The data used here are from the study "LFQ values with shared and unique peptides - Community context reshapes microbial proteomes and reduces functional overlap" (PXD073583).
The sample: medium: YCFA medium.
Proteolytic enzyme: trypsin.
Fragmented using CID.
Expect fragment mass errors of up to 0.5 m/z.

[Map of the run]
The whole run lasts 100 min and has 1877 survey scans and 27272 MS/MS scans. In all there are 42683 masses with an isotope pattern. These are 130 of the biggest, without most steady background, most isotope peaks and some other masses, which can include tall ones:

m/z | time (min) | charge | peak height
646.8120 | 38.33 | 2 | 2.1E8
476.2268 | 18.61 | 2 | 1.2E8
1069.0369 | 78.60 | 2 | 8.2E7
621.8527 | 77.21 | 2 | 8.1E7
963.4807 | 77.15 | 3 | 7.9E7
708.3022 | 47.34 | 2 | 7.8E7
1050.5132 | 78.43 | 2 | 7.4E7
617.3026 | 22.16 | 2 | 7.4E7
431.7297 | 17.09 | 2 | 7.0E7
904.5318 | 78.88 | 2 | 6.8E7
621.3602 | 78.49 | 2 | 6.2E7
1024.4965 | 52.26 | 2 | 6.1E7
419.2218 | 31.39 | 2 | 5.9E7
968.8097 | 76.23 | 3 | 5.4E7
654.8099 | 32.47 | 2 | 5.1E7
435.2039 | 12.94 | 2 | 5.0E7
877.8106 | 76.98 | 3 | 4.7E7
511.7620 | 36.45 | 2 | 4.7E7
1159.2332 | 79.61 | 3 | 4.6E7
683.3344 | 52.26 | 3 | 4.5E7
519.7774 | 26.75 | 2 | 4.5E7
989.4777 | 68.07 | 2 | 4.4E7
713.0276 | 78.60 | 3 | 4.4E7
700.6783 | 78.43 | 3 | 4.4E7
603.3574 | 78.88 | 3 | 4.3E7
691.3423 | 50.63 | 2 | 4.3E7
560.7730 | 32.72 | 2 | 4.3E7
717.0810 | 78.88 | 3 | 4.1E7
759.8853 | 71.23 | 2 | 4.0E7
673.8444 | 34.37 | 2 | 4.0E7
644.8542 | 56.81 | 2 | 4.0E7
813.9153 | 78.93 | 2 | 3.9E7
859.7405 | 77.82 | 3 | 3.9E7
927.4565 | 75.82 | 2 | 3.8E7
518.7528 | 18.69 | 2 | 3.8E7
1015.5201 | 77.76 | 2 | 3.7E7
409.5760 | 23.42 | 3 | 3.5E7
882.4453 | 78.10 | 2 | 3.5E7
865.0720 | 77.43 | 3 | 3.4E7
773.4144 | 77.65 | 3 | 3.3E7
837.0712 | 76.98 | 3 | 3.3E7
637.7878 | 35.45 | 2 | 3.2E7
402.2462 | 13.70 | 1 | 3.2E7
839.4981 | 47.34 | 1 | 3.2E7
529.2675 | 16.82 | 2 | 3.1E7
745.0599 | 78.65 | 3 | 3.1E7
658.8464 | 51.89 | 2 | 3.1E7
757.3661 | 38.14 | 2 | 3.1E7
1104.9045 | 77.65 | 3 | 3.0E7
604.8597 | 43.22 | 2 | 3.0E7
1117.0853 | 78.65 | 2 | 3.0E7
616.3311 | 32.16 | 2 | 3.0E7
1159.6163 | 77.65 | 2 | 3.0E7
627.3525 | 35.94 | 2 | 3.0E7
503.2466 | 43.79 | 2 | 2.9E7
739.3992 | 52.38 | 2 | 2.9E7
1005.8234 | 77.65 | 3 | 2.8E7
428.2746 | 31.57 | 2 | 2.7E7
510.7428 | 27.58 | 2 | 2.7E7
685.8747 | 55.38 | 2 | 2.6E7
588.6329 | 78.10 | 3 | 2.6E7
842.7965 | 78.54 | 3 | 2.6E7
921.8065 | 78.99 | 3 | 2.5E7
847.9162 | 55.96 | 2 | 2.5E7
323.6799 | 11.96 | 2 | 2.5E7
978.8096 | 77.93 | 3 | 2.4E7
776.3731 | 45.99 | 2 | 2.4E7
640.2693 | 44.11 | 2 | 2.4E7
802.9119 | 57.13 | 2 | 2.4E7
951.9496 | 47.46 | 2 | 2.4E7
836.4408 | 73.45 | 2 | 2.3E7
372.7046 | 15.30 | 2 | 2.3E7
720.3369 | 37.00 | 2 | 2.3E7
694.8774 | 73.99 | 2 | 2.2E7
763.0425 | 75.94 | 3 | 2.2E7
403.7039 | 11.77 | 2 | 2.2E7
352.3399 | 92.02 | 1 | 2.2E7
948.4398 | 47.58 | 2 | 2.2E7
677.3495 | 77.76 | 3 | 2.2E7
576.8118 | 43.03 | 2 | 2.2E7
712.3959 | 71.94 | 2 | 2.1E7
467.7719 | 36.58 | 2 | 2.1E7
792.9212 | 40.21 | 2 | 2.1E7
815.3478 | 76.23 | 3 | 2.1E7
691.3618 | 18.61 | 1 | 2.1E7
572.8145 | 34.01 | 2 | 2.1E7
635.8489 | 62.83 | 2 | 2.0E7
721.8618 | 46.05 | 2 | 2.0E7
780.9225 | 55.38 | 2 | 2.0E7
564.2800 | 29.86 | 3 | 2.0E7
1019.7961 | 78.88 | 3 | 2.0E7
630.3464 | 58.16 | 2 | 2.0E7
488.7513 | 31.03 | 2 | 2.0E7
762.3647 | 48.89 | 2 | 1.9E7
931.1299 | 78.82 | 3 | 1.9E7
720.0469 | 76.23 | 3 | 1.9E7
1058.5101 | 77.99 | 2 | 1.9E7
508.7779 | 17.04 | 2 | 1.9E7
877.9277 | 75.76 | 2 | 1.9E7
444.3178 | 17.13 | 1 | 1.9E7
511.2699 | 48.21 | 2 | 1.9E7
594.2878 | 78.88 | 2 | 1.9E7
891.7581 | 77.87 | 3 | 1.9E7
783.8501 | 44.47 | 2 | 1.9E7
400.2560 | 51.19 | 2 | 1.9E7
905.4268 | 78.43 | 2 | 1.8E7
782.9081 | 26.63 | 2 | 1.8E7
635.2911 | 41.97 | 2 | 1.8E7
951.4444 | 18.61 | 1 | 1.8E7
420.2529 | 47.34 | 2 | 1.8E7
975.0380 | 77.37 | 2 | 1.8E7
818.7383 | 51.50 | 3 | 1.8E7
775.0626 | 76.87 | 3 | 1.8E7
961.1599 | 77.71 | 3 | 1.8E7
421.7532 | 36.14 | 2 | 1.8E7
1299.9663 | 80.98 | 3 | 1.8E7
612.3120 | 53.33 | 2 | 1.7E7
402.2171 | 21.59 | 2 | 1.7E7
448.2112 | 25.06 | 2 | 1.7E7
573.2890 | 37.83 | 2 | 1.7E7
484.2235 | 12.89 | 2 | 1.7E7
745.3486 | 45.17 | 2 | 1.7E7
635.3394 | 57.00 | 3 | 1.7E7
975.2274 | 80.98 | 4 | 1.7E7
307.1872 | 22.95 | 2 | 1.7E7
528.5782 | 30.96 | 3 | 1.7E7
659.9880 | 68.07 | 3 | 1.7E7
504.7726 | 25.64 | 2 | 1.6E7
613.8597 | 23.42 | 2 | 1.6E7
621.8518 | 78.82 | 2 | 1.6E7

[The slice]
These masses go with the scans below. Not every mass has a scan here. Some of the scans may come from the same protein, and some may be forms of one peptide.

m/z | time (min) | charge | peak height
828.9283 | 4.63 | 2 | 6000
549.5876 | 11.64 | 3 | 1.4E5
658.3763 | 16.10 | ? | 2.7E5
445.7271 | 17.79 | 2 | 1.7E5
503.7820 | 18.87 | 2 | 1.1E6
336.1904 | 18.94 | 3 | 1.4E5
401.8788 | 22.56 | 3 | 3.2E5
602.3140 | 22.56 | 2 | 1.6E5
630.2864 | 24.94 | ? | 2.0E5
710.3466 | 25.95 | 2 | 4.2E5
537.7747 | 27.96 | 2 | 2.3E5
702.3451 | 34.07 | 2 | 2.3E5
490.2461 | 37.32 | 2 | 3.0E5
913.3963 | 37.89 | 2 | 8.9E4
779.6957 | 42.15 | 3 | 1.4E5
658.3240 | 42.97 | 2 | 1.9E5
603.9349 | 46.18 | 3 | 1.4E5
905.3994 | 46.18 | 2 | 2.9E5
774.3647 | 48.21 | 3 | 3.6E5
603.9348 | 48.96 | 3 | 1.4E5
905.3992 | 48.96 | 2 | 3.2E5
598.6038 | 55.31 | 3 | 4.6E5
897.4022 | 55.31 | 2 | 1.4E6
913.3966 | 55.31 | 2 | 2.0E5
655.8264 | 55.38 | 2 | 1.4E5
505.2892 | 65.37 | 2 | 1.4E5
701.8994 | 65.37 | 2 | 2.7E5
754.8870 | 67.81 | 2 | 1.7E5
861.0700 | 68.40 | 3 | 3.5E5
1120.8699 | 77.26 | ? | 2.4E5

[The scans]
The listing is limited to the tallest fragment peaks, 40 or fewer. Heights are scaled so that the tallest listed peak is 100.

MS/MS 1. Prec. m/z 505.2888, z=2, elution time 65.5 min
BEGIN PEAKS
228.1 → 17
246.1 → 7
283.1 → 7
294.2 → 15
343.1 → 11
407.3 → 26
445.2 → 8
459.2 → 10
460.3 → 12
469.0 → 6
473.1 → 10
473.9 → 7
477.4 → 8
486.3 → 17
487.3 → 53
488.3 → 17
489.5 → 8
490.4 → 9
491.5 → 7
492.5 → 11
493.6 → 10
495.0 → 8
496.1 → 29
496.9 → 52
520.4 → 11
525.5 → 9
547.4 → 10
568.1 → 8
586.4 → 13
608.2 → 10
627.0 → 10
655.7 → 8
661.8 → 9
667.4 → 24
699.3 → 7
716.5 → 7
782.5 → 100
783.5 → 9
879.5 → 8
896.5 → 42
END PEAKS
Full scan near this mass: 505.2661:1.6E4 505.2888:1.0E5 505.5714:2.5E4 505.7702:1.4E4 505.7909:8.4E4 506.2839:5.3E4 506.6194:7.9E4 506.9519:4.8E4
Annotation: 228.1 [b2]; 294.2 [y2]; 343.1 [b3]; 407.3 [y3]; 473.1 [b4-NH3]; 490.4 [b4]; 496.1 [precursor-H2O++]; 520.4 [y4]; 667.4 [y5]; 699.3 [b6-NH3]; 716.5 [b6]; 782.5 [y6]; 783.5 [y6 isotope]; 879.5 [y7-NH3]; 896.5 [y7]
Proposed sequence: INDFILFK, probability 0.99
Protein: Molecular chaperone HtpG (SAMN02745229_01475, A0A1M5YH52, Butyrivibrio fibrisolvens)

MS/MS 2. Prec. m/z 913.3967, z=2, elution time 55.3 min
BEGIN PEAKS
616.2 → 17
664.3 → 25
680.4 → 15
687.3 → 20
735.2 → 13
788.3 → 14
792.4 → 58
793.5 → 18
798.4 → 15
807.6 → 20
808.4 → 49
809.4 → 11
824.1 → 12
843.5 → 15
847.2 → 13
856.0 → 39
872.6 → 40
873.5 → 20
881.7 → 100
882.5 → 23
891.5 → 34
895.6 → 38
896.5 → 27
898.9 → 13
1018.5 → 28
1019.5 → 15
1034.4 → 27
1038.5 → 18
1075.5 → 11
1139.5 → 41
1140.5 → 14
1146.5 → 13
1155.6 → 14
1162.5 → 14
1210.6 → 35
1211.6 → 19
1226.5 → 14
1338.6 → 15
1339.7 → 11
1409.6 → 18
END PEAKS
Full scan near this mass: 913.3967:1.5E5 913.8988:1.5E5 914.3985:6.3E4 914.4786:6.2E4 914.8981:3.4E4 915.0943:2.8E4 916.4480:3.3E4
Annotation: 616.2 [b6]; 664.3 [y6]; 687.3 [b7]; 788.3 [b8]; 792.4 [y8]; 793.5 [y8 isotope]; 807.6 [y16++]; 856.0 [y17++]; 891.5 [y9]; 1034.4 [b10]; 1038.5 [y10]; 1139.5 [y11]; 1140.5 [y11 isotope]; 1162.5 [b12]; 1210.6 [y12]; 1211.6 [y12 isotope]; 1338.6 [y13]; 1339.7 [y13 isotope]; 1409.6 [y14]
Proposed sequence: DPGM(+15.99)AQATM(+15.99)VGATADAMR, probability 0.98
Protein: Membrane protease subunit, stomatin/prohibitin family, contains C-terminal Zn-ribbon domain (SAMN02745229_00391, A0A1M5ST47, Butyrivibrio fibrisolvens)

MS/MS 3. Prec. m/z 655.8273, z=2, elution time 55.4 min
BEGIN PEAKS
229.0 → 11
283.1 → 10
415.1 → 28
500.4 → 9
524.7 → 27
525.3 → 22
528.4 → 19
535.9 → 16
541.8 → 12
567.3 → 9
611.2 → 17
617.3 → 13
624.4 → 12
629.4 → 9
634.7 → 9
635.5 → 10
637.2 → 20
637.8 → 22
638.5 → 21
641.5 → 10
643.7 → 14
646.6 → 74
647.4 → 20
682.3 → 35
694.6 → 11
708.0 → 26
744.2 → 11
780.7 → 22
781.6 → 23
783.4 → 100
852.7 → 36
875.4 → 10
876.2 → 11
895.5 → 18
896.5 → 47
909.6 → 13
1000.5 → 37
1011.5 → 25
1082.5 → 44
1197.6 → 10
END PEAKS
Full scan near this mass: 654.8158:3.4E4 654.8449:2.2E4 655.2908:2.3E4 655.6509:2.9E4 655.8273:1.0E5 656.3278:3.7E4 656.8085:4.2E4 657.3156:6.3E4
Annotation: 229.0 [b2]; 415.1 [b4]; 500.4 [a5]; 528.4 [b5]; 541.8 [y10++]; 567.3 [y5]; 629.4 [b6]; 646.6 [precursor-H2O++]; 682.3 [y6]; 744.2 [b7]; 783.4 [y7]; 896.5 [y8]; 1011.5 [y9]; 1082.5 [y10]; 1197.6 [y11]
Proposed sequence: IDADLTDTFTAK, probability 0.99
Protein: Molecular chaperone HtpG (SAMN02745229_01475, A0A1M5YH52, Butyrivibrio fibrisolvens)

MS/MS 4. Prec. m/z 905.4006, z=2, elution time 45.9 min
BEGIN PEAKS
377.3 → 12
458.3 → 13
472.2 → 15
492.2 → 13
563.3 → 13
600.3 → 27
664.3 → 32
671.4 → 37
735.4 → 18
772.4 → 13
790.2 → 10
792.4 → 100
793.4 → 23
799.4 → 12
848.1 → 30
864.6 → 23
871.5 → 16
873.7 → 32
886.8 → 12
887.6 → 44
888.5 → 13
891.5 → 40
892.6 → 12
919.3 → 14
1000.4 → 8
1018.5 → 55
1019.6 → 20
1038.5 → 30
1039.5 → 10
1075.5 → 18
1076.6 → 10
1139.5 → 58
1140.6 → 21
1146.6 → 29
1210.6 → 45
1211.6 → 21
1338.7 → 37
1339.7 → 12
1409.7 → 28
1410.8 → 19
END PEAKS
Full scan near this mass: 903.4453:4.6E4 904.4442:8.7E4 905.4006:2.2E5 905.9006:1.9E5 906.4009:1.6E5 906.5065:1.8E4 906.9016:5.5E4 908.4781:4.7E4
Against scan 2, the neutral mass is about 15.99 Da lighter. Recurring here: scan 2's y6, y8, y9, y10, y11, y12, y13 and y14. Shifted by that mass: that scan's b6 to 600.3, b7 to 671.4, b8 to 772.4, b10 to 1018.5, b12 to 1146.6.
Annotation: 377.3 [y3]; 472.2 [b5]; 492.2 [y4]; 563.3 [y5]; 600.3 [b6]; 664.3 [y6]; 671.4 [b7]; 735.4 [y7]; 772.4 [b8]; 792.4 [y8]; 793.4 [y8 isotope]; 799.4 [y16++]; 848.1 [y17++]; 891.5 [y9]; 892.6 [y9 isotope]; 919.3 [b9]; 1000.4 [b10-H2O]; 1018.5 [b10]; 1019.6 [b10 isotope]; 1038.5 [y10]; 1039.5 [y10 isotope]; 1075.5 [b11]; 1076.6 [b11 isotope]; 1139.5 [y11]; 1140.6 [y11 isotope]; 1146.6 [b12]; 1210.6 [y12]; 1211.6 [y12 isotope]; 1338.7 [y13]; 1339.7 [y13 isotope]; 1409.7 [y14]; 1410.8 [y14 isotope]
Proposed sequence: DPGMAQATM(+15.99)VGATADAMR, probability 0.99
Protein: Membrane protease subunit, stomatin/prohibitin family, contains C-terminal Zn-ribbon domain (SAMN02745229_00391, A0A1M5ST47, Butyrivibrio fibrisolvens)

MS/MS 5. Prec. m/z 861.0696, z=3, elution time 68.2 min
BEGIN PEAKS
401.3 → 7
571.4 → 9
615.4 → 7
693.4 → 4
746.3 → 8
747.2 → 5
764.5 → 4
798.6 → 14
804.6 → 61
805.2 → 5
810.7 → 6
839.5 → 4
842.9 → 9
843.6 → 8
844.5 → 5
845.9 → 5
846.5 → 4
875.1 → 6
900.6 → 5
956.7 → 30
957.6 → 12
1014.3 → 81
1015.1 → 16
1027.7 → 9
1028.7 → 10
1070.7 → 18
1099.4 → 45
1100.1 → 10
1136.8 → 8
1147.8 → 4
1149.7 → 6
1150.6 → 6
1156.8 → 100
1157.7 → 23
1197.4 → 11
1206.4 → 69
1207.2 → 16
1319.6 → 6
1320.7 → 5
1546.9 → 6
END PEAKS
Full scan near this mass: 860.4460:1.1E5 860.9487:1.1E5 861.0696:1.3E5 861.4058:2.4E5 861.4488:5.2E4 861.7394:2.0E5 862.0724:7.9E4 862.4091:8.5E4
Annotation: -
Proposed sequence: not identified

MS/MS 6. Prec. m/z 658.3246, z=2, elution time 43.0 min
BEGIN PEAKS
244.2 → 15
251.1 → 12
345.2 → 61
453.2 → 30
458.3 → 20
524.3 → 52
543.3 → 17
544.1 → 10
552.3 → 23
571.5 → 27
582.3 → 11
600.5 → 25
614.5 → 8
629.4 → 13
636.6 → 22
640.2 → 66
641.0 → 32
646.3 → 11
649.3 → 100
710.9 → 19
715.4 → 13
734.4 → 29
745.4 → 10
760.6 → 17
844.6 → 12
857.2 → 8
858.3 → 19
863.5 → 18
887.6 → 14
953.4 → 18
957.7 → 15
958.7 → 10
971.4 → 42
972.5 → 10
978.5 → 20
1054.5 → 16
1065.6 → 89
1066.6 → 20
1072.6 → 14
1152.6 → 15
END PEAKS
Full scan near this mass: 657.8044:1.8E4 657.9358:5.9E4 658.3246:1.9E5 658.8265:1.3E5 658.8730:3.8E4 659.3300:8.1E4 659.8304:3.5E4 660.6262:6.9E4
Annotation: 244.2 [y2]; 251.1 [b2]; 345.2 [y3]; 453.2 [b4]; 458.3 [y4]; 524.3 [y9-H2O++]; 571.5 [y5]; 582.3 [b5]; 649.3 [precursor-H2O++]; 734.4 [y6]; 745.4 [b6]; 858.3 [b7]; 863.5 [y7]; 953.4 [b8-H2O]; 971.4 [b8]; 972.5 [b8 isotope]; 978.5 [y8]; 1054.5 [b9-H2O]; 1065.6 [y9]; 1066.6 [y9 isotope]; 1072.6 [b9]; 1152.6 [y10]
Proposed sequence: YSSDEYIITPK, probability 0.99
Protein: ATPase domain-containing protein (SAMN02745229_01917, A0A1M5Z3D0, Butyrivibrio fibrisolvens)

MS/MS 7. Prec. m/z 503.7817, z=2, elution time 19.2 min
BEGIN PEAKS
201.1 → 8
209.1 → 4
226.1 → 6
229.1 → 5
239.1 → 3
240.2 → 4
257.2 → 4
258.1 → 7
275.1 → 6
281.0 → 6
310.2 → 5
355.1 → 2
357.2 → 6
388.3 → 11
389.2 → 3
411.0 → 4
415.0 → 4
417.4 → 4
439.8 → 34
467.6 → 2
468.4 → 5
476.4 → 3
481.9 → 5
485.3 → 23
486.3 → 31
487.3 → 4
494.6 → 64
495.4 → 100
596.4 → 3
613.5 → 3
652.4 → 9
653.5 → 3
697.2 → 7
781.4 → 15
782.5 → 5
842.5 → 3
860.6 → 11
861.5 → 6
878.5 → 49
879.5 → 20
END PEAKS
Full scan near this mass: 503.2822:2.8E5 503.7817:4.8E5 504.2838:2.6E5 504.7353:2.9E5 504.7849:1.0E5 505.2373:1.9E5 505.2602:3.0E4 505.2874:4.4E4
Annotation: 209.1 [b2-NH3]; 226.1 [b2]; 310.2 [y2]; 355.1 [b3]; 439.8 [y8++]; 494.6 [precursor-H2O++]; 596.4 [b6]; 652.4 [y6]; 653.5 [y6 isotope]; 781.4 [y7]; 782.5 [y7 isotope]; 842.5 [b8-H2O]; 860.6 [b8]; 861.5 [b8 isotope]; 878.5 [y8]; 879.5 [y8 isotope]
Proposed sequence: KPEGALTYK, probability 0.99
Protein: Membrane protease subunit, stomatin/prohibitin family, contains C-terminal Zn-ribbon domain (SAMN02745229_00391, A0A1M5ST47, Butyrivibrio fibrisolvens)

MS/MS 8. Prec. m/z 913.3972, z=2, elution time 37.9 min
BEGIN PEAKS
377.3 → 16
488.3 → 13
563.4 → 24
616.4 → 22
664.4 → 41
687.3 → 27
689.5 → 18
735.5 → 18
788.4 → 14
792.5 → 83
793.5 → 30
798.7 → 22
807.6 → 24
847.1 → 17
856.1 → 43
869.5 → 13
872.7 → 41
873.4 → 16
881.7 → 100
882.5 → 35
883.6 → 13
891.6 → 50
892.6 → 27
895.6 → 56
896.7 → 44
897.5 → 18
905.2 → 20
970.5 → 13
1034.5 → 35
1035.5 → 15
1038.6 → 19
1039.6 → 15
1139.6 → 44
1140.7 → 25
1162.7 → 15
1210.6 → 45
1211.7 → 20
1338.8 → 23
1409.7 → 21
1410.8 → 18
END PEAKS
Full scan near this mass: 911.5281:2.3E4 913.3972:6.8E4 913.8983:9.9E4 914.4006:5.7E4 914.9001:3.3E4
Same precursor as scan 2, but 17 min earlier. The peaks in common include scan 2's y9, y10, y11, y12, y13, y14, y16++ and y17++.
Annotation: 377.3 [y3]; 488.3 [b5]; 563.4 [y5]; 616.4 [b6]; 664.4 [y6]; 687.3 [b7]; 735.5 [y7]; 788.4 [b8]; 792.5 [y8]; 793.5 [y8 isotope]; 798.7 [y16-H2O++]; 807.6 [y16++]; 847.1 [y17-H2O++]; 856.1 [y17++]; 873.4 [y9-H2O]; 891.6 [y9]; 892.6 [y9 isotope]; 1034.5 [b10]; 1035.5 [b10 isotope]; 1038.6 [y10]; 1039.6 [y10 isotope]; 1139.6 [y11]; 1140.7 [y11 isotope]; 1162.7 [b12]; 1210.6 [y12]; 1211.7 [y12 isotope]; 1338.8 [y13]; 1409.7 [y14]; 1410.8 [y14 isotope]
Proposed sequence: DPGM(+15.99)AQATM(+15.99)VGATADAMR, probability 0.98
Protein: Membrane protease subunit, stomatin/prohibitin family, contains C-terminal Zn-ribbon domain (SAMN02745229_00391, A0A1M5ST47, Butyrivibrio fibrisolvens)

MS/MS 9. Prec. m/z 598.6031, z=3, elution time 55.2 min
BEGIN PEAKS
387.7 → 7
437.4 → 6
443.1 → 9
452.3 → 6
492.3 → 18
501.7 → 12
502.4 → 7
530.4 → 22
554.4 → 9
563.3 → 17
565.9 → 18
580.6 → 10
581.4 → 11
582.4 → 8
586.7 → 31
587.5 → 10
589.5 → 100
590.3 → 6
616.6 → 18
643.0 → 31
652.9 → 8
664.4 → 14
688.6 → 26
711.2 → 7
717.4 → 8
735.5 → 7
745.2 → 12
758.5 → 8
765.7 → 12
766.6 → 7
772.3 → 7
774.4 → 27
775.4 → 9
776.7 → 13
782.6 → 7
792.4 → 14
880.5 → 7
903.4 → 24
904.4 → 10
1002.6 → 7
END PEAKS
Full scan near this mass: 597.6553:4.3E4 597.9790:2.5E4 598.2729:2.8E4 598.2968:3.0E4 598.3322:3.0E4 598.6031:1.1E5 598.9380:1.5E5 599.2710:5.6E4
Compared with scan 4, the neutral mass is about 16.00 Da lighter. Recurring here: scan 4's b8, y4, y5, y6, y7 and y8. Shifted by that mass: that scan's b9 to 903.4, b10 to 1002.6.
Annotation: 437.4 [y9-H2O++]; 452.3 [b9++]; 492.3 [y4]; 501.7 [b10++]; 530.4 [b11++]; 563.3 [y5]; 565.9 [b12++]; 616.6 [b13++]; 643.0 [b14-H2O++]; 652.9 [y13-H2O++]; 664.4 [y6]; 688.6 [y14-H2O++]; 717.4 [y7-H2O]; 735.5 [y7]; 745.2 [b16++]; 772.3 [b8]; 774.4 [y8-H2O]; 792.4 [y8]; 903.4 [b9]; 904.4 [b9 isotope]; 1002.6 [b10]
Proposed sequence: DPGMAQATMVGATADAMR, probability 0.90
Protein: Membrane protease subunit, stomatin/prohibitin family, contains C-terminal Zn-ribbon domain (SAMN02745229_00391, A0A1M5ST47, Butyrivibrio fibrisolvens)

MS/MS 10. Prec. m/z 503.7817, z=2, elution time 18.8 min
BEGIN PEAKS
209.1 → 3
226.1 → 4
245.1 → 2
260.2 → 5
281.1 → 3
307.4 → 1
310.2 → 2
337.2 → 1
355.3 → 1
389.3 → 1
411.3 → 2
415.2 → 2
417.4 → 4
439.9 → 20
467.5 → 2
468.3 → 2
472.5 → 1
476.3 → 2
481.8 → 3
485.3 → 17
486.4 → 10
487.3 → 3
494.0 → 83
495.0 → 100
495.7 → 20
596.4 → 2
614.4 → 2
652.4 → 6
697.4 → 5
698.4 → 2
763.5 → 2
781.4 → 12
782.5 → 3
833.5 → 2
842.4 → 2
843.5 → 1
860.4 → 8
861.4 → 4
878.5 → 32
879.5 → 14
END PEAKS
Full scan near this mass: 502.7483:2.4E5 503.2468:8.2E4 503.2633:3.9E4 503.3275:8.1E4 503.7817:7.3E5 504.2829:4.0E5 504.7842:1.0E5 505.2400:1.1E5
The same precursor as scan 7 and at about the same time. Shared peaks include scan 7's b2, b6, b8, y2, y6, y7, y8 and y8++.
Annotation: 209.1 [b2-NH3]; 226.1 [b2]; 310.2 [y2]; 337.2 [b3-H2O]; 411.3 [y3]; 439.9 [y8++]; 495.0 [precursor-H2O++]; 495.7 [precursor-NH3++]; 596.4 [b6]; 652.4 [y6]; 697.4 [b7]; 698.4 [b7 isotope]; 781.4 [y7]; 782.5 [y7 isotope]; 860.4 [b8]; 878.5 [y8]; 879.5 [y8 isotope]
Proposed sequence: KPEGALTYK, probability 0.99
Protein: Membrane protease subunit, stomatin/prohibitin family, contains C-terminal Zn-ribbon domain (SAMN02745229_00391, A0A1M5ST47, Butyrivibrio fibrisolvens)

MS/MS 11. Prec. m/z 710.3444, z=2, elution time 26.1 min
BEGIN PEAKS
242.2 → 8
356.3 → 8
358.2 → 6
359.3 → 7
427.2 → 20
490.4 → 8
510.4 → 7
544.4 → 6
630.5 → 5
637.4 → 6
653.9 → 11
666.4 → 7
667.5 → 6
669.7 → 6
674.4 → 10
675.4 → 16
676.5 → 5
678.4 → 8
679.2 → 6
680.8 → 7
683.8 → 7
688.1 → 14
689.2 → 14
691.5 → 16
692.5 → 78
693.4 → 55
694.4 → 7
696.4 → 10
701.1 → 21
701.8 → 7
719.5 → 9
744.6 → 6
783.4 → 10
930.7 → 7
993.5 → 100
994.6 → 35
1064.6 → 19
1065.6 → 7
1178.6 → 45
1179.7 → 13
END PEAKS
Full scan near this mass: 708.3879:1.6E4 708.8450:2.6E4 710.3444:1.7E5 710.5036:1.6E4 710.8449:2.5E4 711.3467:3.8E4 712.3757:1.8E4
Annotation: 242.2 [b2]; 356.3 [b3]; 427.2 [b4]; 510.4 [y4]; 637.4 [b6]; 653.9 [y12++]; 678.4 [y6-H2O]; 696.4 [y6]; 783.4 [y7]; 993.5 [y9]; 994.6 [y9 isotope]; 1064.6 [y10]; 1065.6 [y10 isotope]; 1178.6 [y11]; 1179.7 [y11 isotope]
Proposed sequence: IQNAPLSGEDM(+15.99)TK, probability 0.99
Protein: Molecular chaperone HtpG (SAMN02745229_01475, A0A1M5YH52, Butyrivibrio fibrisolvens)

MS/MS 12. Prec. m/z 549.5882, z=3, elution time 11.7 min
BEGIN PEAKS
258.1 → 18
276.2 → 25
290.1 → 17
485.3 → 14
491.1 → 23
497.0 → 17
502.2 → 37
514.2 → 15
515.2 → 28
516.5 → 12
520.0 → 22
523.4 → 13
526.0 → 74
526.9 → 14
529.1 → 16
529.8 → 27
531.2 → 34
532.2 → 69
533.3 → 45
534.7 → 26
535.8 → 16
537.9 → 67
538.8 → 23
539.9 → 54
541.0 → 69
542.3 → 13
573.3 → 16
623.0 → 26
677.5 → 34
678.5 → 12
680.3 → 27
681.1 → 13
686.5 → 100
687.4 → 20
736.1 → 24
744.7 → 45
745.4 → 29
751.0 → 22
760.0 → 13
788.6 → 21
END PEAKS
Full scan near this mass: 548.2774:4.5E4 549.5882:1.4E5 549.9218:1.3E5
Annotation: 276.2 [y2]; 485.3 [y4-NH3]; 502.2 [y4]; 526.0 [y14+++]; 531.2 [b5]; 537.9 [b10++]; 573.3 [y5]; 623.0 [y11++]; 677.5 [b13-H2O++]; 680.3 [y12++]; 686.5 [b13++]; 687.4 [y6]; 744.7 [y13++]; 751.0 [b14++]; 788.6 [y14++]
Proposed sequence: ASEDKKDEGNAPEEK, probability 0.99
Protein: Molecular chaperone HtpG (SAMN02745229_01475, A0A1M5YH52, Butyrivibrio fibrisolvens)

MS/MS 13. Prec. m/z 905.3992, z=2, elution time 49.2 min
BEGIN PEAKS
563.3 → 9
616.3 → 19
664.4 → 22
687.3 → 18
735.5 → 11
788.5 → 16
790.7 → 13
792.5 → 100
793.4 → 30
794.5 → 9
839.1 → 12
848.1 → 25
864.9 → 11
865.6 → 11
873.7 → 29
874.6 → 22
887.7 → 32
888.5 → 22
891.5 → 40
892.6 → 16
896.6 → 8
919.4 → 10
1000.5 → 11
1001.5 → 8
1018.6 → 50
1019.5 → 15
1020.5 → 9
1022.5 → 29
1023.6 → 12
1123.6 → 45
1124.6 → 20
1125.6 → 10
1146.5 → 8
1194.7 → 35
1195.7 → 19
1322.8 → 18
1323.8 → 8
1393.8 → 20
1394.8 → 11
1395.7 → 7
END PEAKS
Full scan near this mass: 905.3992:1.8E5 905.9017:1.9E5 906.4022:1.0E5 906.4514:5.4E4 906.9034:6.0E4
The same precursor as scan 4, but 3 min later. A modification may sit on another residue here, which would move the fragments between the two sites. Recurring here: scan 4's b10, b12, y5, y6, y7, y8, y9 and y17++.
Annotation: 563.3 [y5]; 616.3 [b6]; 664.4 [y6]; 687.3 [b7]; 735.5 [y7]; 788.5 [b8]; 792.5 [y8]; 793.4 [y8 isotope]; 839.1 [y17-H2O++]; 848.1 [y17++]; 891.5 [y9]; 892.6 [y9 isotope]; 896.6 [precursor-H2O++]; 919.4 [b9]; 1000.5 [b10-H2O]; 1018.6 [b10]; 1019.5 [b10 isotope]; 1022.5 [y10]; 1023.6 [y10 isotope]; 1123.6 [y11]; 1124.6 [y11 isotope]; 1146.5 [b12]; 1194.7 [y12]; 1195.7 [y12 isotope]; 1322.8 [y13]; 1323.8 [y13 isotope]; 1393.8 [y14]; 1394.8 [y14 isotope]
Proposed sequence: DPGM(+15.99)AQATMVGATADAMR, probability 0.98
Protein: Membrane protease subunit, stomatin/prohibitin family, contains C-terminal Zn-ribbon domain (SAMN02745229_00391, A0A1M5ST47, Butyrivibrio fibrisolvens)

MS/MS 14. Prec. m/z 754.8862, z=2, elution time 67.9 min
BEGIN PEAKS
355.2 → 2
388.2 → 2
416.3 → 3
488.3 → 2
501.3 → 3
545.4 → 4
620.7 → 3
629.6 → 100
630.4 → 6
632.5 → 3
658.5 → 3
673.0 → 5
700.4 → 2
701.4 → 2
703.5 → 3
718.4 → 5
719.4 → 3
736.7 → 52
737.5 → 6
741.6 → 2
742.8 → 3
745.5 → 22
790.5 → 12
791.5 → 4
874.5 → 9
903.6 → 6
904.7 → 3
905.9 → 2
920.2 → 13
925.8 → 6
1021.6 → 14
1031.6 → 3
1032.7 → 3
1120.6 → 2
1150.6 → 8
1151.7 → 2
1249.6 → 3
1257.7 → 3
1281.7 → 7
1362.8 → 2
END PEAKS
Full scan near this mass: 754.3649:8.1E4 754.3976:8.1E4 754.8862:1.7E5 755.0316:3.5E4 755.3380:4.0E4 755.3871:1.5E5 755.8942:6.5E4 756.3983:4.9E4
Annotation: 416.3 [y4]; 488.3 [b4]; 545.4 [y5]; 658.5 [y6]; 745.5 [y7]; 874.5 [y8]; 1021.6 [y9]; 1249.6 [b11]; 1281.7 [y11]; 1362.8 [b12]
Proposed sequence: INMEFESIEGVIK, probability 0.99
Protein: Molecular chaperone HtpG (SAMN02745229_01475, A0A1M5YH52, Butyrivibrio fibrisolvens)

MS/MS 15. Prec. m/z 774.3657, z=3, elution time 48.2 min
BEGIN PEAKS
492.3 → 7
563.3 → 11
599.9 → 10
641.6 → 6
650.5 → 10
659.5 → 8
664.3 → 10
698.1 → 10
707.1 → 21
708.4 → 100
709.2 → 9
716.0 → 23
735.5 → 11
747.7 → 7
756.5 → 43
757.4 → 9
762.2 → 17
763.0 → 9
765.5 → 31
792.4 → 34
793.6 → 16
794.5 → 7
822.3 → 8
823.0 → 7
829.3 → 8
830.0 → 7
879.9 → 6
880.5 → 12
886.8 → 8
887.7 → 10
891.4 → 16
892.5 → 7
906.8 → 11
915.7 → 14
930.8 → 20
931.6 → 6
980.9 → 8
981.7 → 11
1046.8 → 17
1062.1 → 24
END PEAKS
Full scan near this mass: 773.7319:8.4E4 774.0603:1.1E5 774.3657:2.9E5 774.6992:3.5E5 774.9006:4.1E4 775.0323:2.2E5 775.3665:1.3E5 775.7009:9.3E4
Relative to scan 9, the neutral mass is about 527.29 Da heavier. Recurring here: that scan's y4, y5, y6, y7 and y8. Moved by the same mass, divided by the ion's charge: that scan's b9++ to 716.0 (b14++ here), b10++ to 765.5 (b15++ here), b12++ to 829.3 (b17++ here), b13++ to 879.9 (b18++ here).
Annotation: 492.3 [y4]; 563.3 [y5]; 599.9 [b12++]; 650.5 [b13++]; 664.3 [y6]; 707.1 [b14-H2O++]; 716.0 [b14++]; 735.5 [y7]; 756.5 [b15-H2O++]; 763.0 [y15++]; 765.5 [b15++]; 792.4 [y8]; 793.6 [y8 isotope]; 829.3 [b17++]; 879.9 [b18++]; 891.4 [y9]; 892.5 [y9 isotope]; 915.7 [b19++]
Proposed sequence: SAVNRDPGMAQATMVGATADAMR, probability 0.90
Protein: Membrane protease subunit, stomatin/prohibitin family, contains C-terminal Zn-ribbon domain (SAMN02745229_00391, A0A1M5ST47, Butyrivibrio fibrisolvens)

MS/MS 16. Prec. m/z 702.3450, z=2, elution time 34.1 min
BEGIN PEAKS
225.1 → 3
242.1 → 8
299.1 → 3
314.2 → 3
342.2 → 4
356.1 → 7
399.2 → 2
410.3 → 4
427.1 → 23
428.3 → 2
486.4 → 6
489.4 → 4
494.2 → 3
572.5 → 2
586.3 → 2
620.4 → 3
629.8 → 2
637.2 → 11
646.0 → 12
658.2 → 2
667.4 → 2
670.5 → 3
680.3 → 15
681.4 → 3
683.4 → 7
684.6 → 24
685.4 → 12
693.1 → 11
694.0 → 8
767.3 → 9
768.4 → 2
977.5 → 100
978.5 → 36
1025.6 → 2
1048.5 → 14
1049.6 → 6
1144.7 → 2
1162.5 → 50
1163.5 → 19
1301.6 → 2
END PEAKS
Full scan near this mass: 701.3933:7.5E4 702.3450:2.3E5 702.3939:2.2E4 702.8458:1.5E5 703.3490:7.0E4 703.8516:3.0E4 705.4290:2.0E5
Compared with scan 11, the neutral mass is about 16.00 Da lighter. Recurring here: scan 11's b2, b3 and b4. Shifted by that mass: scan 11's y4 to 494.2, y6 to 680.3, y7 to 767.3, y9 to 977.5, y10 to 1048.5.
Annotation: 225.1 [b2-NH3]; 242.1 [b2]; 356.1 [b3]; 399.2 [a4]; 410.3 [b4-NH3]; 427.1 [b4]; 428.3 [b4 isotope]; 489.4 [y9++]; 494.2 [y4]; 620.4 [b6-NH3]; 646.0 [y12++]; 680.3 [y6]; 681.4 [y6 isotope]; 693.1 [precursor-H2O++]; 767.3 [y7]; 768.4 [y7 isotope]; 977.5 [y9]; 978.5 [y9 isotope]; 1025.6 [b10]; 1048.5 [y10]; 1049.6 [y10 isotope]; 1162.5 [y11]; 1163.5 [y11 isotope]
Proposed sequence: IQNAPLSGEDMTK, probability 0.99
Protein: Molecular chaperone HtpG (SAMN02745229_01475, A0A1M5YH52, Butyrivibrio fibrisolvens)

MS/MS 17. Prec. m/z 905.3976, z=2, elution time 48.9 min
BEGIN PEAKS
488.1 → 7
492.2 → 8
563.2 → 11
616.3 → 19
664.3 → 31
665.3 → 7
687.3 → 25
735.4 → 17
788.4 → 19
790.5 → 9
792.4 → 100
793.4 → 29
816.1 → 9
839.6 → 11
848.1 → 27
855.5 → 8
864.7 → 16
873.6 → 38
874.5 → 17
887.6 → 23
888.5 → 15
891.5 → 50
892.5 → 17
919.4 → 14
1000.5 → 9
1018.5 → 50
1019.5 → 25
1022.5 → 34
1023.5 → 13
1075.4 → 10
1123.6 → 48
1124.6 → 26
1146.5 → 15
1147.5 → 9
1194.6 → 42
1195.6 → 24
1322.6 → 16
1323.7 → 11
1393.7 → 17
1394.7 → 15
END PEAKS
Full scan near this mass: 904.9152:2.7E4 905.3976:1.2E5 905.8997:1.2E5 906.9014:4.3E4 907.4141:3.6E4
The same precursor as scan 13 and at about the same time. Shared peaks include that scan's y8, y9, y10, y11, y12, y13, y14 and y17++.
Annotation: 488.1 [b5]; 492.2 [y4]; 563.2 [y5]; 616.3 [b6]; 664.3 [y6]; 665.3 [y6 isotope]; 687.3 [b7]; 735.4 [y7]; 788.4 [b8]; 790.5 [y16-H2O++]; 792.4 [y8]; 793.4 [y8 isotope]; 848.1 [y17++]; 891.5 [y9]; 892.5 [y9 isotope]; 919.4 [b9]; 1000.5 [b10-H2O]; 1018.5 [b10]; 1019.5 [b10 isotope]; 1022.5 [y10]; 1023.5 [y10 isotope]; 1075.4 [b11]; 1123.6 [y11]; 1124.6 [y11 isotope]; 1146.5 [b12]; 1147.5 [b12 isotope]; 1194.6 [y12]; 1195.6 [y12 isotope]; 1322.6 [y13]; 1323.7 [y13 isotope]; 1393.7 [y14]; 1394.7 [y14 isotope]
Proposed sequence: DPGM(+15.99)AQATMVGATADAMR, probability 0.98
Protein: Membrane protease subunit, stomatin/prohibitin family, contains C-terminal Zn-ribbon domain (SAMN02745229_00391, A0A1M5ST47, Butyrivibrio fibrisolvens)

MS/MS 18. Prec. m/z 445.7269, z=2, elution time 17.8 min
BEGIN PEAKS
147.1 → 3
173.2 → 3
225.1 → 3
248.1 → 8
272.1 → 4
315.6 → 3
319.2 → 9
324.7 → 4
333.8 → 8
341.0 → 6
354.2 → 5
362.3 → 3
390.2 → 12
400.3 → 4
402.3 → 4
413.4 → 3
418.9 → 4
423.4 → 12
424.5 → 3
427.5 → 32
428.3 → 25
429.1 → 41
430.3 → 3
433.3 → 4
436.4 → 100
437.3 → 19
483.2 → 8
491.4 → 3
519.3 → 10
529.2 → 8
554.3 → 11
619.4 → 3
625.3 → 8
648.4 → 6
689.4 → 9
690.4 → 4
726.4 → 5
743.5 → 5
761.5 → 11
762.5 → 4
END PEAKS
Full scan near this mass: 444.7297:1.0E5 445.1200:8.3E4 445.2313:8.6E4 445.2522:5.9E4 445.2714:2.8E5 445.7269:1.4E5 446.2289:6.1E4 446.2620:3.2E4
Annotation: 147.1 [y1]; 225.1 [b2-H2O]; 248.1 [y2]; 319.2 [y3]; 324.7 [y6++]; 354.2 [b3-H2O]; 390.2 [y4]; 436.4 [precursor-H2O++]; 483.2 [b4-H2O]; 519.3 [y5]; 554.3 [b5-H2O]; 625.3 [b6-H2O]; 648.4 [y6]; 726.4 [b7-H2O]; 761.5 [y7]; 762.5 [y7 isotope]
Proposed sequence: ELEEAATK, probability 0.99
Protein: Molecular chaperone HtpG (SAMN02745229_01475, A0A1M5YH52, Butyrivibrio fibrisolvens)

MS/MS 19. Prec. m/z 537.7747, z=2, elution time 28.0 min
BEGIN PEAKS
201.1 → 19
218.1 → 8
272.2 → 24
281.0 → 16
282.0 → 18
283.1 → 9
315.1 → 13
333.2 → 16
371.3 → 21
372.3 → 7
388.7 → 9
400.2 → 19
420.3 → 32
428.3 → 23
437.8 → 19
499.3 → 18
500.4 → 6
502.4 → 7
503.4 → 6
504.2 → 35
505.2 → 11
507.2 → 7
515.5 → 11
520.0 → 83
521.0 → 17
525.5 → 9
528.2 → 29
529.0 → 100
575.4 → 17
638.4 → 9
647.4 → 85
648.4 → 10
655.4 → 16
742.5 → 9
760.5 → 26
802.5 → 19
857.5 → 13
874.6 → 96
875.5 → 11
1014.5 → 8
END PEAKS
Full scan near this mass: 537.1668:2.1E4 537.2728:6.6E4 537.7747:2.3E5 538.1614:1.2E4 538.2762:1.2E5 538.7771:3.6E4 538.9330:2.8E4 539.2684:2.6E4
Annotation: 201.1 [b2]; 218.1 [y2]; 315.1 [b3]; 333.2 [y3]; 400.2 [a4]; 420.3 [y4]; 428.3 [b4]; 437.8 [y8++]; 502.4 [y9++]; 529.0 [precursor-H2O++]; 638.4 [b6-NH3]; 647.4 [y6]; 648.4 [y6 isotope]; 655.4 [b6]; 742.5 [b7]; 760.5 [y7]; 857.5 [b8]; 874.6 [y8]; 875.5 [y8 isotope]
Proposed sequence: AENINLSDAK, probability 0.99
Protein: Replication restart DNA helicase PriA (SAMN02745229_03405, A0A1M6CX95, Butyrivibrio fibrisolvens)

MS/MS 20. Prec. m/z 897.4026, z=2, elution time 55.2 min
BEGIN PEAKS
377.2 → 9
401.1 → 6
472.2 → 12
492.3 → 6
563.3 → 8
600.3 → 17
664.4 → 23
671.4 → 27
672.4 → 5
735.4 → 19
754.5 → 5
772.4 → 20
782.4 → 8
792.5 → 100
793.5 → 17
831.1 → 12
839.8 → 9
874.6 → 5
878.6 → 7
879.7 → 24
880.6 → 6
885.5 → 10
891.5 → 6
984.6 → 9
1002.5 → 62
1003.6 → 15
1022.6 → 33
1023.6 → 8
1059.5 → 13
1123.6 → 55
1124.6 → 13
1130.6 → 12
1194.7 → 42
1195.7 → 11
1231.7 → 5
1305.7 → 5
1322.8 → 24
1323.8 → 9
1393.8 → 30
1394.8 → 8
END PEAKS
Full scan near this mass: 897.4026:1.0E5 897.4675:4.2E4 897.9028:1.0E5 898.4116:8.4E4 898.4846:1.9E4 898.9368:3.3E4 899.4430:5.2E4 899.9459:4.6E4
Same neutral mass as scan 9, at another charge and at about the same time. The peaks in common include that scan's b8, b10, y4, y5, y6, y7 and y8.
Annotation: 377.2 [y3]; 401.1 [b4]; 472.2 [b5]; 492.3 [y4]; 563.3 [y5]; 600.3 [b6]; 664.4 [y6]; 671.4 [b7]; 672.4 [b7 isotope]; 735.4 [y7]; 754.5 [b8-H2O]; 772.4 [b8]; 782.4 [y16-H2O++]; 792.5 [y8]; 793.5 [y8 isotope]; 831.1 [y17-H2O++]; 839.8 [y17++]; 874.6 [y9-NH3]; 885.5 [b9-H2O]; 891.5 [y9]; 984.6 [b10-H2O]; 1002.5 [b10]; 1003.6 [b10 isotope]; 1022.6 [y10]; 1023.6 [y10 isotope]; 1059.5 [b11]; 1123.6 [y11]; 1124.6 [y11 isotope]; 1130.6 [b12]; 1194.7 [y12]; 1195.7 [y12 isotope]; 1231.7 [b13]; 1305.7 [y13-NH3]; 1322.8 [y13]; 1323.8 [y13 isotope]; 1393.8 [y14]; 1394.8 [y14 isotope]
Proposed sequence: DPGMAQATMVGATADAMR, probability 0.99
Protein: Membrane protease subunit, stomatin/prohibitin family, contains C-terminal Zn-ribbon domain (SAMN02745229_00391, A0A1M5ST47, Butyrivibrio fibrisolvens)

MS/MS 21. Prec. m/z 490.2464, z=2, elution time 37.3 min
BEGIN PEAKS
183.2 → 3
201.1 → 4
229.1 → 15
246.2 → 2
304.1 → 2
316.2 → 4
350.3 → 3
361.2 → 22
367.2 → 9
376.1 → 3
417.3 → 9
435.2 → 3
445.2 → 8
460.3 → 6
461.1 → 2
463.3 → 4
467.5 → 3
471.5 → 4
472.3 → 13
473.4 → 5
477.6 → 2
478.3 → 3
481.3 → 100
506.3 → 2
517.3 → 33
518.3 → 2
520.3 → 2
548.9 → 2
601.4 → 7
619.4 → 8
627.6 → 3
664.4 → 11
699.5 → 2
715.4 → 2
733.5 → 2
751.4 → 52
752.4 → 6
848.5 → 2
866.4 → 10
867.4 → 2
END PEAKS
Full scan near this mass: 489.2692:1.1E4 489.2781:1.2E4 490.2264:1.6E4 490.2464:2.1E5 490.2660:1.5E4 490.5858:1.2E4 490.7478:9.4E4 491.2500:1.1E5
Annotation: 201.1 [a2]; 229.1 [b2]; 316.2 [b3]; 361.2 [y3]; 367.2 [y7-H2O++]; 435.2 [a4]; 445.2 [b4-H2O]; 460.3 [y4]; 461.1 [y4 isotope]; 463.3 [b4]; 481.3 [precursor-H2O++]; 517.3 [y5]; 518.3 [y5 isotope]; 520.3 [b5]; 601.4 [b6-H2O]; 619.4 [b6]; 664.4 [y6]; 751.4 [y7]; 752.4 [y7 isotope]; 866.4 [y8]; 867.4 [y8 isotope]
Proposed sequence: IDSFGVGER, probability 0.99
Protein: Nicotinate phosphoribosyltransferase (pncB, C7GF02, Roseburia intestinalis)

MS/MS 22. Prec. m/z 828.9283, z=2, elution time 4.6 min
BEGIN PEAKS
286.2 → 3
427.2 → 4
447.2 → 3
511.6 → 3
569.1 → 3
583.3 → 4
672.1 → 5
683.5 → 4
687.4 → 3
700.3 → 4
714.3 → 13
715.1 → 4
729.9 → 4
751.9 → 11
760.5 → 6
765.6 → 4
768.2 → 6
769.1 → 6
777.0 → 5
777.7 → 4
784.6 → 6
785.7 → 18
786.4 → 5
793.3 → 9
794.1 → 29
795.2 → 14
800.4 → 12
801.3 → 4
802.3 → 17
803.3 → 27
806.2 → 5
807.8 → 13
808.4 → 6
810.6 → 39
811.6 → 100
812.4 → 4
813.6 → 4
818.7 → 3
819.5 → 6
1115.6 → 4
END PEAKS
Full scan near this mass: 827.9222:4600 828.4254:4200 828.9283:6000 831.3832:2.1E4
Annotation: -
Proposed sequence: no reliable match

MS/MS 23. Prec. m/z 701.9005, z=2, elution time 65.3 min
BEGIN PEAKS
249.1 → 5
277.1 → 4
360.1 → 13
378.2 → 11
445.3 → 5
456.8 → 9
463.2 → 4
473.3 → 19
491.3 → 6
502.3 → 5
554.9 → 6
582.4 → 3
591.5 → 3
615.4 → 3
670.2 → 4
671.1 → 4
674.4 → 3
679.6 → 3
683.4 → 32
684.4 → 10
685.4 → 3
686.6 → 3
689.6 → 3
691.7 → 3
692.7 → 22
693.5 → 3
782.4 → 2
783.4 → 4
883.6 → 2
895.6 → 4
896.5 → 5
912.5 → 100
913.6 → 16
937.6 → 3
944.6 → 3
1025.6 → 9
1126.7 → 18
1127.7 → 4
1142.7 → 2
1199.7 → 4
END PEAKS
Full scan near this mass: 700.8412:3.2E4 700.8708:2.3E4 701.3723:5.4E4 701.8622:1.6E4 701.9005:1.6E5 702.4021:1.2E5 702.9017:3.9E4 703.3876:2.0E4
Annotation: 249.1 [a2]; 277.1 [b2]; 360.1 [b3-H2O]; 378.2 [b3]; 456.8 [y8++]; 463.2 [a4]; 473.3 [b4-H2O]; 491.3 [b4]; 502.3 [y4]; 615.4 [y5]; 692.7 [precursor-H2O++]; 883.6 [b8-H2O]; 912.5 [y8]; 913.6 [y8 isotope]; 1025.6 [y9]; 1126.7 [y10]; 1127.7 [y10 isotope]; 1142.7 [b10]
Proposed sequence: YLTLPEALQINK, probability 0.99
Protein: Molecular chaperone HtpG (SAMN02745229_01475, A0A1M5YH52, Butyrivibrio fibrisolvens)

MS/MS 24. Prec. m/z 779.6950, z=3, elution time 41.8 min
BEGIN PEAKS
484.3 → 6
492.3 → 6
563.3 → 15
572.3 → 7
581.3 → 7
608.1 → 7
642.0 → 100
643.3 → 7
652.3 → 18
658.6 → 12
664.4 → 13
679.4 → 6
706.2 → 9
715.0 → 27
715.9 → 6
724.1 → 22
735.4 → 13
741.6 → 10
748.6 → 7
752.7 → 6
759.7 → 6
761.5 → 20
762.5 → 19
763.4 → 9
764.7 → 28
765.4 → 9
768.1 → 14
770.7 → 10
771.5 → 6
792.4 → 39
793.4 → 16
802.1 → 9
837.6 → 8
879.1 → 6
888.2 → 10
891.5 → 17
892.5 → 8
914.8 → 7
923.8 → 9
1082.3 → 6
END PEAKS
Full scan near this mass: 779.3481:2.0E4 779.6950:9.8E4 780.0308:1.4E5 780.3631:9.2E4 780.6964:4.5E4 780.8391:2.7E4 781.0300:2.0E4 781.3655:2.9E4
Compared with scan 15, this peptide measures about 15.99 Da heavier. Shared peaks include that scan's y4, y5, y6, y7, y8 and y9. Shifted by that mass, divided by the ion's charge: scan 15's b12++ to 608.1, b13++ to 658.6, b14++ to 724.1, b17++ to 837.6, b18++ to 888.2.
Annotation: 492.3 [y4]; 563.3 [y5]; 572.3 [b11++]; 608.1 [b12++]; 643.3 [b6]; 658.6 [b13++]; 664.4 [y6]; 715.0 [b14-H2O++]; 724.1 [b14++]; 735.4 [y7]; 792.4 [y8]; 793.4 [y8 isotope]; 802.1 [b16++]; 837.6 [b17++]; 879.1 [b18-H2O++]; 888.2 [b18++]; 891.5 [y9]; 892.5 [y9 isotope]; 923.8 [b19++]; 1082.3 [b22++]
Proposed sequence: SAVNRDPGM(+15.99)AQATMVGATADAMR, probability 0.95
Protein: Membrane protease subunit, stomatin/prohibitin family, contains C-terminal Zn-ribbon domain (SAMN02745229_00391, A0A1M5ST47, Butyrivibrio fibrisolvens)

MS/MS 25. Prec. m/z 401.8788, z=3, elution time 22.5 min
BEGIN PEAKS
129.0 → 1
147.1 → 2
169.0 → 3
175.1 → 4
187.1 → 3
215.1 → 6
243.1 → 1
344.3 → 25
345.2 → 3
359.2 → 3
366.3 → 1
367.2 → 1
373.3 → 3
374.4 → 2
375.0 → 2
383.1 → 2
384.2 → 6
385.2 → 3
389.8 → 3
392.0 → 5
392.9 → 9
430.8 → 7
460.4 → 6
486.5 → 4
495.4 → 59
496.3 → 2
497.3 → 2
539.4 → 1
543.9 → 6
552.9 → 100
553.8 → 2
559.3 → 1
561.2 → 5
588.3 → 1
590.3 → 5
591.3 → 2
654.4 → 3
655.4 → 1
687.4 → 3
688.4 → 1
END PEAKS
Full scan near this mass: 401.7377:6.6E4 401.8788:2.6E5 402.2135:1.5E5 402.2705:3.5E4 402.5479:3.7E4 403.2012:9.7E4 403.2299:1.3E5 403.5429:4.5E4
Annotation: 187.1 [a2]; 215.1 [b2]; 344.3 [b3]; 359.2 [y3]; 373.3 [y6++]; 430.8 [y7++]; 495.4 [y8++]; 552.9 [y9++]
Proposed sequence: VDEDRTEIVK, probability 0.99
Protein: Molecular chaperone HtpG (SAMN02745229_01475, A0A1M5YH52, Butyrivibrio fibrisolvens)

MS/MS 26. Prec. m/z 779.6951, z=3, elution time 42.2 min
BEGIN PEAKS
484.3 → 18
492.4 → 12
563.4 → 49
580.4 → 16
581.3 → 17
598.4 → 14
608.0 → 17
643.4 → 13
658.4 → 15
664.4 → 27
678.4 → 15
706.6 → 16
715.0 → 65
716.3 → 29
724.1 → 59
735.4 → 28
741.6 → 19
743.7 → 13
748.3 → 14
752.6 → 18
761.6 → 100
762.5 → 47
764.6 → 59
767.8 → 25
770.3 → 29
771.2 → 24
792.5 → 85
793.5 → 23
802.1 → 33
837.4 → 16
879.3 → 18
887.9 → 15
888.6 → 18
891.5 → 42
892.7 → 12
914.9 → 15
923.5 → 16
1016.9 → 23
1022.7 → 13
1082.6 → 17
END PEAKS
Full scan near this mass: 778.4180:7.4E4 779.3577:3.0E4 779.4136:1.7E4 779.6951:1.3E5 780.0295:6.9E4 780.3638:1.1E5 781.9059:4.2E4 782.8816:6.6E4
The same precursor as scan 24 and at about the same time. The peaks in common include that scan's b18++, b19++, y4, y5, y6, y7, y8 and y9.
Annotation: 492.4 [y4]; 563.4 [y5]; 608.0 [b12++]; 643.4 [b6]; 658.4 [b13++]; 664.4 [y6]; 715.0 [b14-H2O++]; 724.1 [b14++]; 735.4 [y7]; 764.6 [b15-H2O++]; 792.5 [y8]; 793.5 [y8 isotope]; 802.1 [b16++]; 837.4 [b17++]; 887.9 [b18++]; 891.5 [y9]; 892.7 [y9 isotope]; 923.5 [b19++]; 1016.9 [b21++]; 1022.7 [y10]
Proposed sequence: SAVNRDPGM(+15.99)AQATMVGATADAMR, probability 0.95
Protein: Membrane protease subunit, stomatin/prohibitin family, contains C-terminal Zn-ribbon domain (SAMN02745229_00391, A0A1M5ST47, Butyrivibrio fibrisolvens)

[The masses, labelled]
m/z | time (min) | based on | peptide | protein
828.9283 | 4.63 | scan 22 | no label | -
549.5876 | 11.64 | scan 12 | ASEDKKDEGNAPEEK | Molecular chaperone HtpG (A0A1M5YH52)
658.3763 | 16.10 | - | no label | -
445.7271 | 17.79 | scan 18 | ELEEAATK | Molecular chaperone HtpG (A0A1M5YH52)
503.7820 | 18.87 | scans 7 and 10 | KPEGALTYK | Membrane protease subunit, stomatin/prohibitin family, contains C-terminal Zn-ribbon domain (A0A1M5ST47)
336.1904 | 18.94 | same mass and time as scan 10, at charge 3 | KPEGALTYK | Membrane protease subunit, stomatin/prohibitin family, contains C-terminal Zn-ribbon domain (A0A1M5ST47)
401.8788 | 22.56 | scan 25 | VDEDRTEIVK | Molecular chaperone HtpG (A0A1M5YH52)
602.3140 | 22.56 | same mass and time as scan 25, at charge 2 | VDEDRTEIVK | Molecular chaperone HtpG (A0A1M5YH52)
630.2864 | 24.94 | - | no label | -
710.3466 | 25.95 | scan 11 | IQNAPLSGEDM(+15.99)TK | Molecular chaperone HtpG (A0A1M5YH52)
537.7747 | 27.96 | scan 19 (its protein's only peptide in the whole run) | AENINLSDAK | Replication restart DNA helicase PriA (A0A1M6CX95) (rests on one peptide)
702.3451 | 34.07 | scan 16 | IQNAPLSGEDMTK | Molecular chaperone HtpG (A0A1M5YH52)
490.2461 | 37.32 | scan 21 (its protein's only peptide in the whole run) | IDSFGVGER | pncB (rests on one peptide)
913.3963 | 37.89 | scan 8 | DPGM(+15.99)AQATM(+15.99)VGATADAMR | Membrane protease subunit, stomatin/prohibitin family, contains C-terminal Zn-ribbon domain (A0A1M5ST47)
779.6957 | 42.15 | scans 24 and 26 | SAVNRDPGM(+15.99)AQATMVGATADAMR | Membrane protease subunit, stomatin/prohibitin family, contains C-terminal Zn-ribbon domain (A0A1M5ST47)
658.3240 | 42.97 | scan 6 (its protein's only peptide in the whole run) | YSSDEYIITPK | ATPase domain-containing protein (A0A1M5Z3D0) (rests on one peptide)
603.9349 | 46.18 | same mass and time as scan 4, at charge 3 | DPGMAQATM(+15.99)VGATADAMR | Membrane protease subunit, stomatin/prohibitin family, contains C-terminal Zn-ribbon domain (A0A1M5ST47)
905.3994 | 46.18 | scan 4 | DPGMAQATM(+15.99)VGATADAMR | Membrane protease subunit, stomatin/prohibitin family, contains C-terminal Zn-ribbon domain (A0A1M5ST47)
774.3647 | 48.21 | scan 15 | SAVNRDPGMAQATMVGATADAMR | Membrane protease subunit, stomatin/prohibitin family, contains C-terminal Zn-ribbon domain (A0A1M5ST47)
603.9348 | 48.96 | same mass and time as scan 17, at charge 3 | DPGM(+15.99)AQATMVGATADAMR | Membrane protease subunit, stomatin/prohibitin family, contains C-terminal Zn-ribbon domain (A0A1M5ST47)
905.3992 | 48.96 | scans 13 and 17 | DPGM(+15.99)AQATMVGATADAMR | Membrane protease subunit, stomatin/prohibitin family, contains C-terminal Zn-ribbon domain (A0A1M5ST47)
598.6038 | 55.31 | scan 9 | DPGMAQATMVGATADAMR | Membrane protease subunit, stomatin/prohibitin family, contains C-terminal Zn-ribbon domain (A0A1M5ST47)
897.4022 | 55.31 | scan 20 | DPGMAQATMVGATADAMR | Membrane protease subunit, stomatin/prohibitin family, contains C-terminal Zn-ribbon domain (A0A1M5ST47)
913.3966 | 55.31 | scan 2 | DPGM(+15.99)AQATM(+15.99)VGATADAMR | Membrane protease subunit, stomatin/prohibitin family, contains C-terminal Zn-ribbon domain (A0A1M5ST47)
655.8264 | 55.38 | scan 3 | IDADLTDTFTAK | Molecular chaperone HtpG (A0A1M5YH52)
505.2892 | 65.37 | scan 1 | INDFILFK | Molecular chaperone HtpG (A0A1M5YH52)
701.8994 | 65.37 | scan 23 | YLTLPEALQINK | Molecular chaperone HtpG (A0A1M5YH52)
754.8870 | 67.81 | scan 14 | INMEFESIEGVIK | Molecular chaperone HtpG (A0A1M5YH52)
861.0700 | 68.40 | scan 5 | no label | -
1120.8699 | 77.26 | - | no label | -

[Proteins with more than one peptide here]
- Scans 1, 3, 11, 12, 14, 16, 18, 23 and 25: 8 peptides of Molecular chaperone HtpG (SAMN02745229_01475, A0A1M5YH52, Butyrivibrio fibrisolvens). These scans cover residues 210-219, 239-253, 320-332, 430-437, 443-454, 556-567, 575-582 and 680-692 of its 710 residues.
- Scans 2, 4, 7, 8, 9, 10, 13, 15, 17, 20, 24 and 26: 3 peptides of Membrane protease subunit, stomatin/prohibitin family, contains C-terminal Zn-ribbon domain (SAMN02745229_00391, A0A1M5ST47, Butyrivibrio fibrisolvens). These scans cover residues 278-300 and 413-421 of its 453 residues.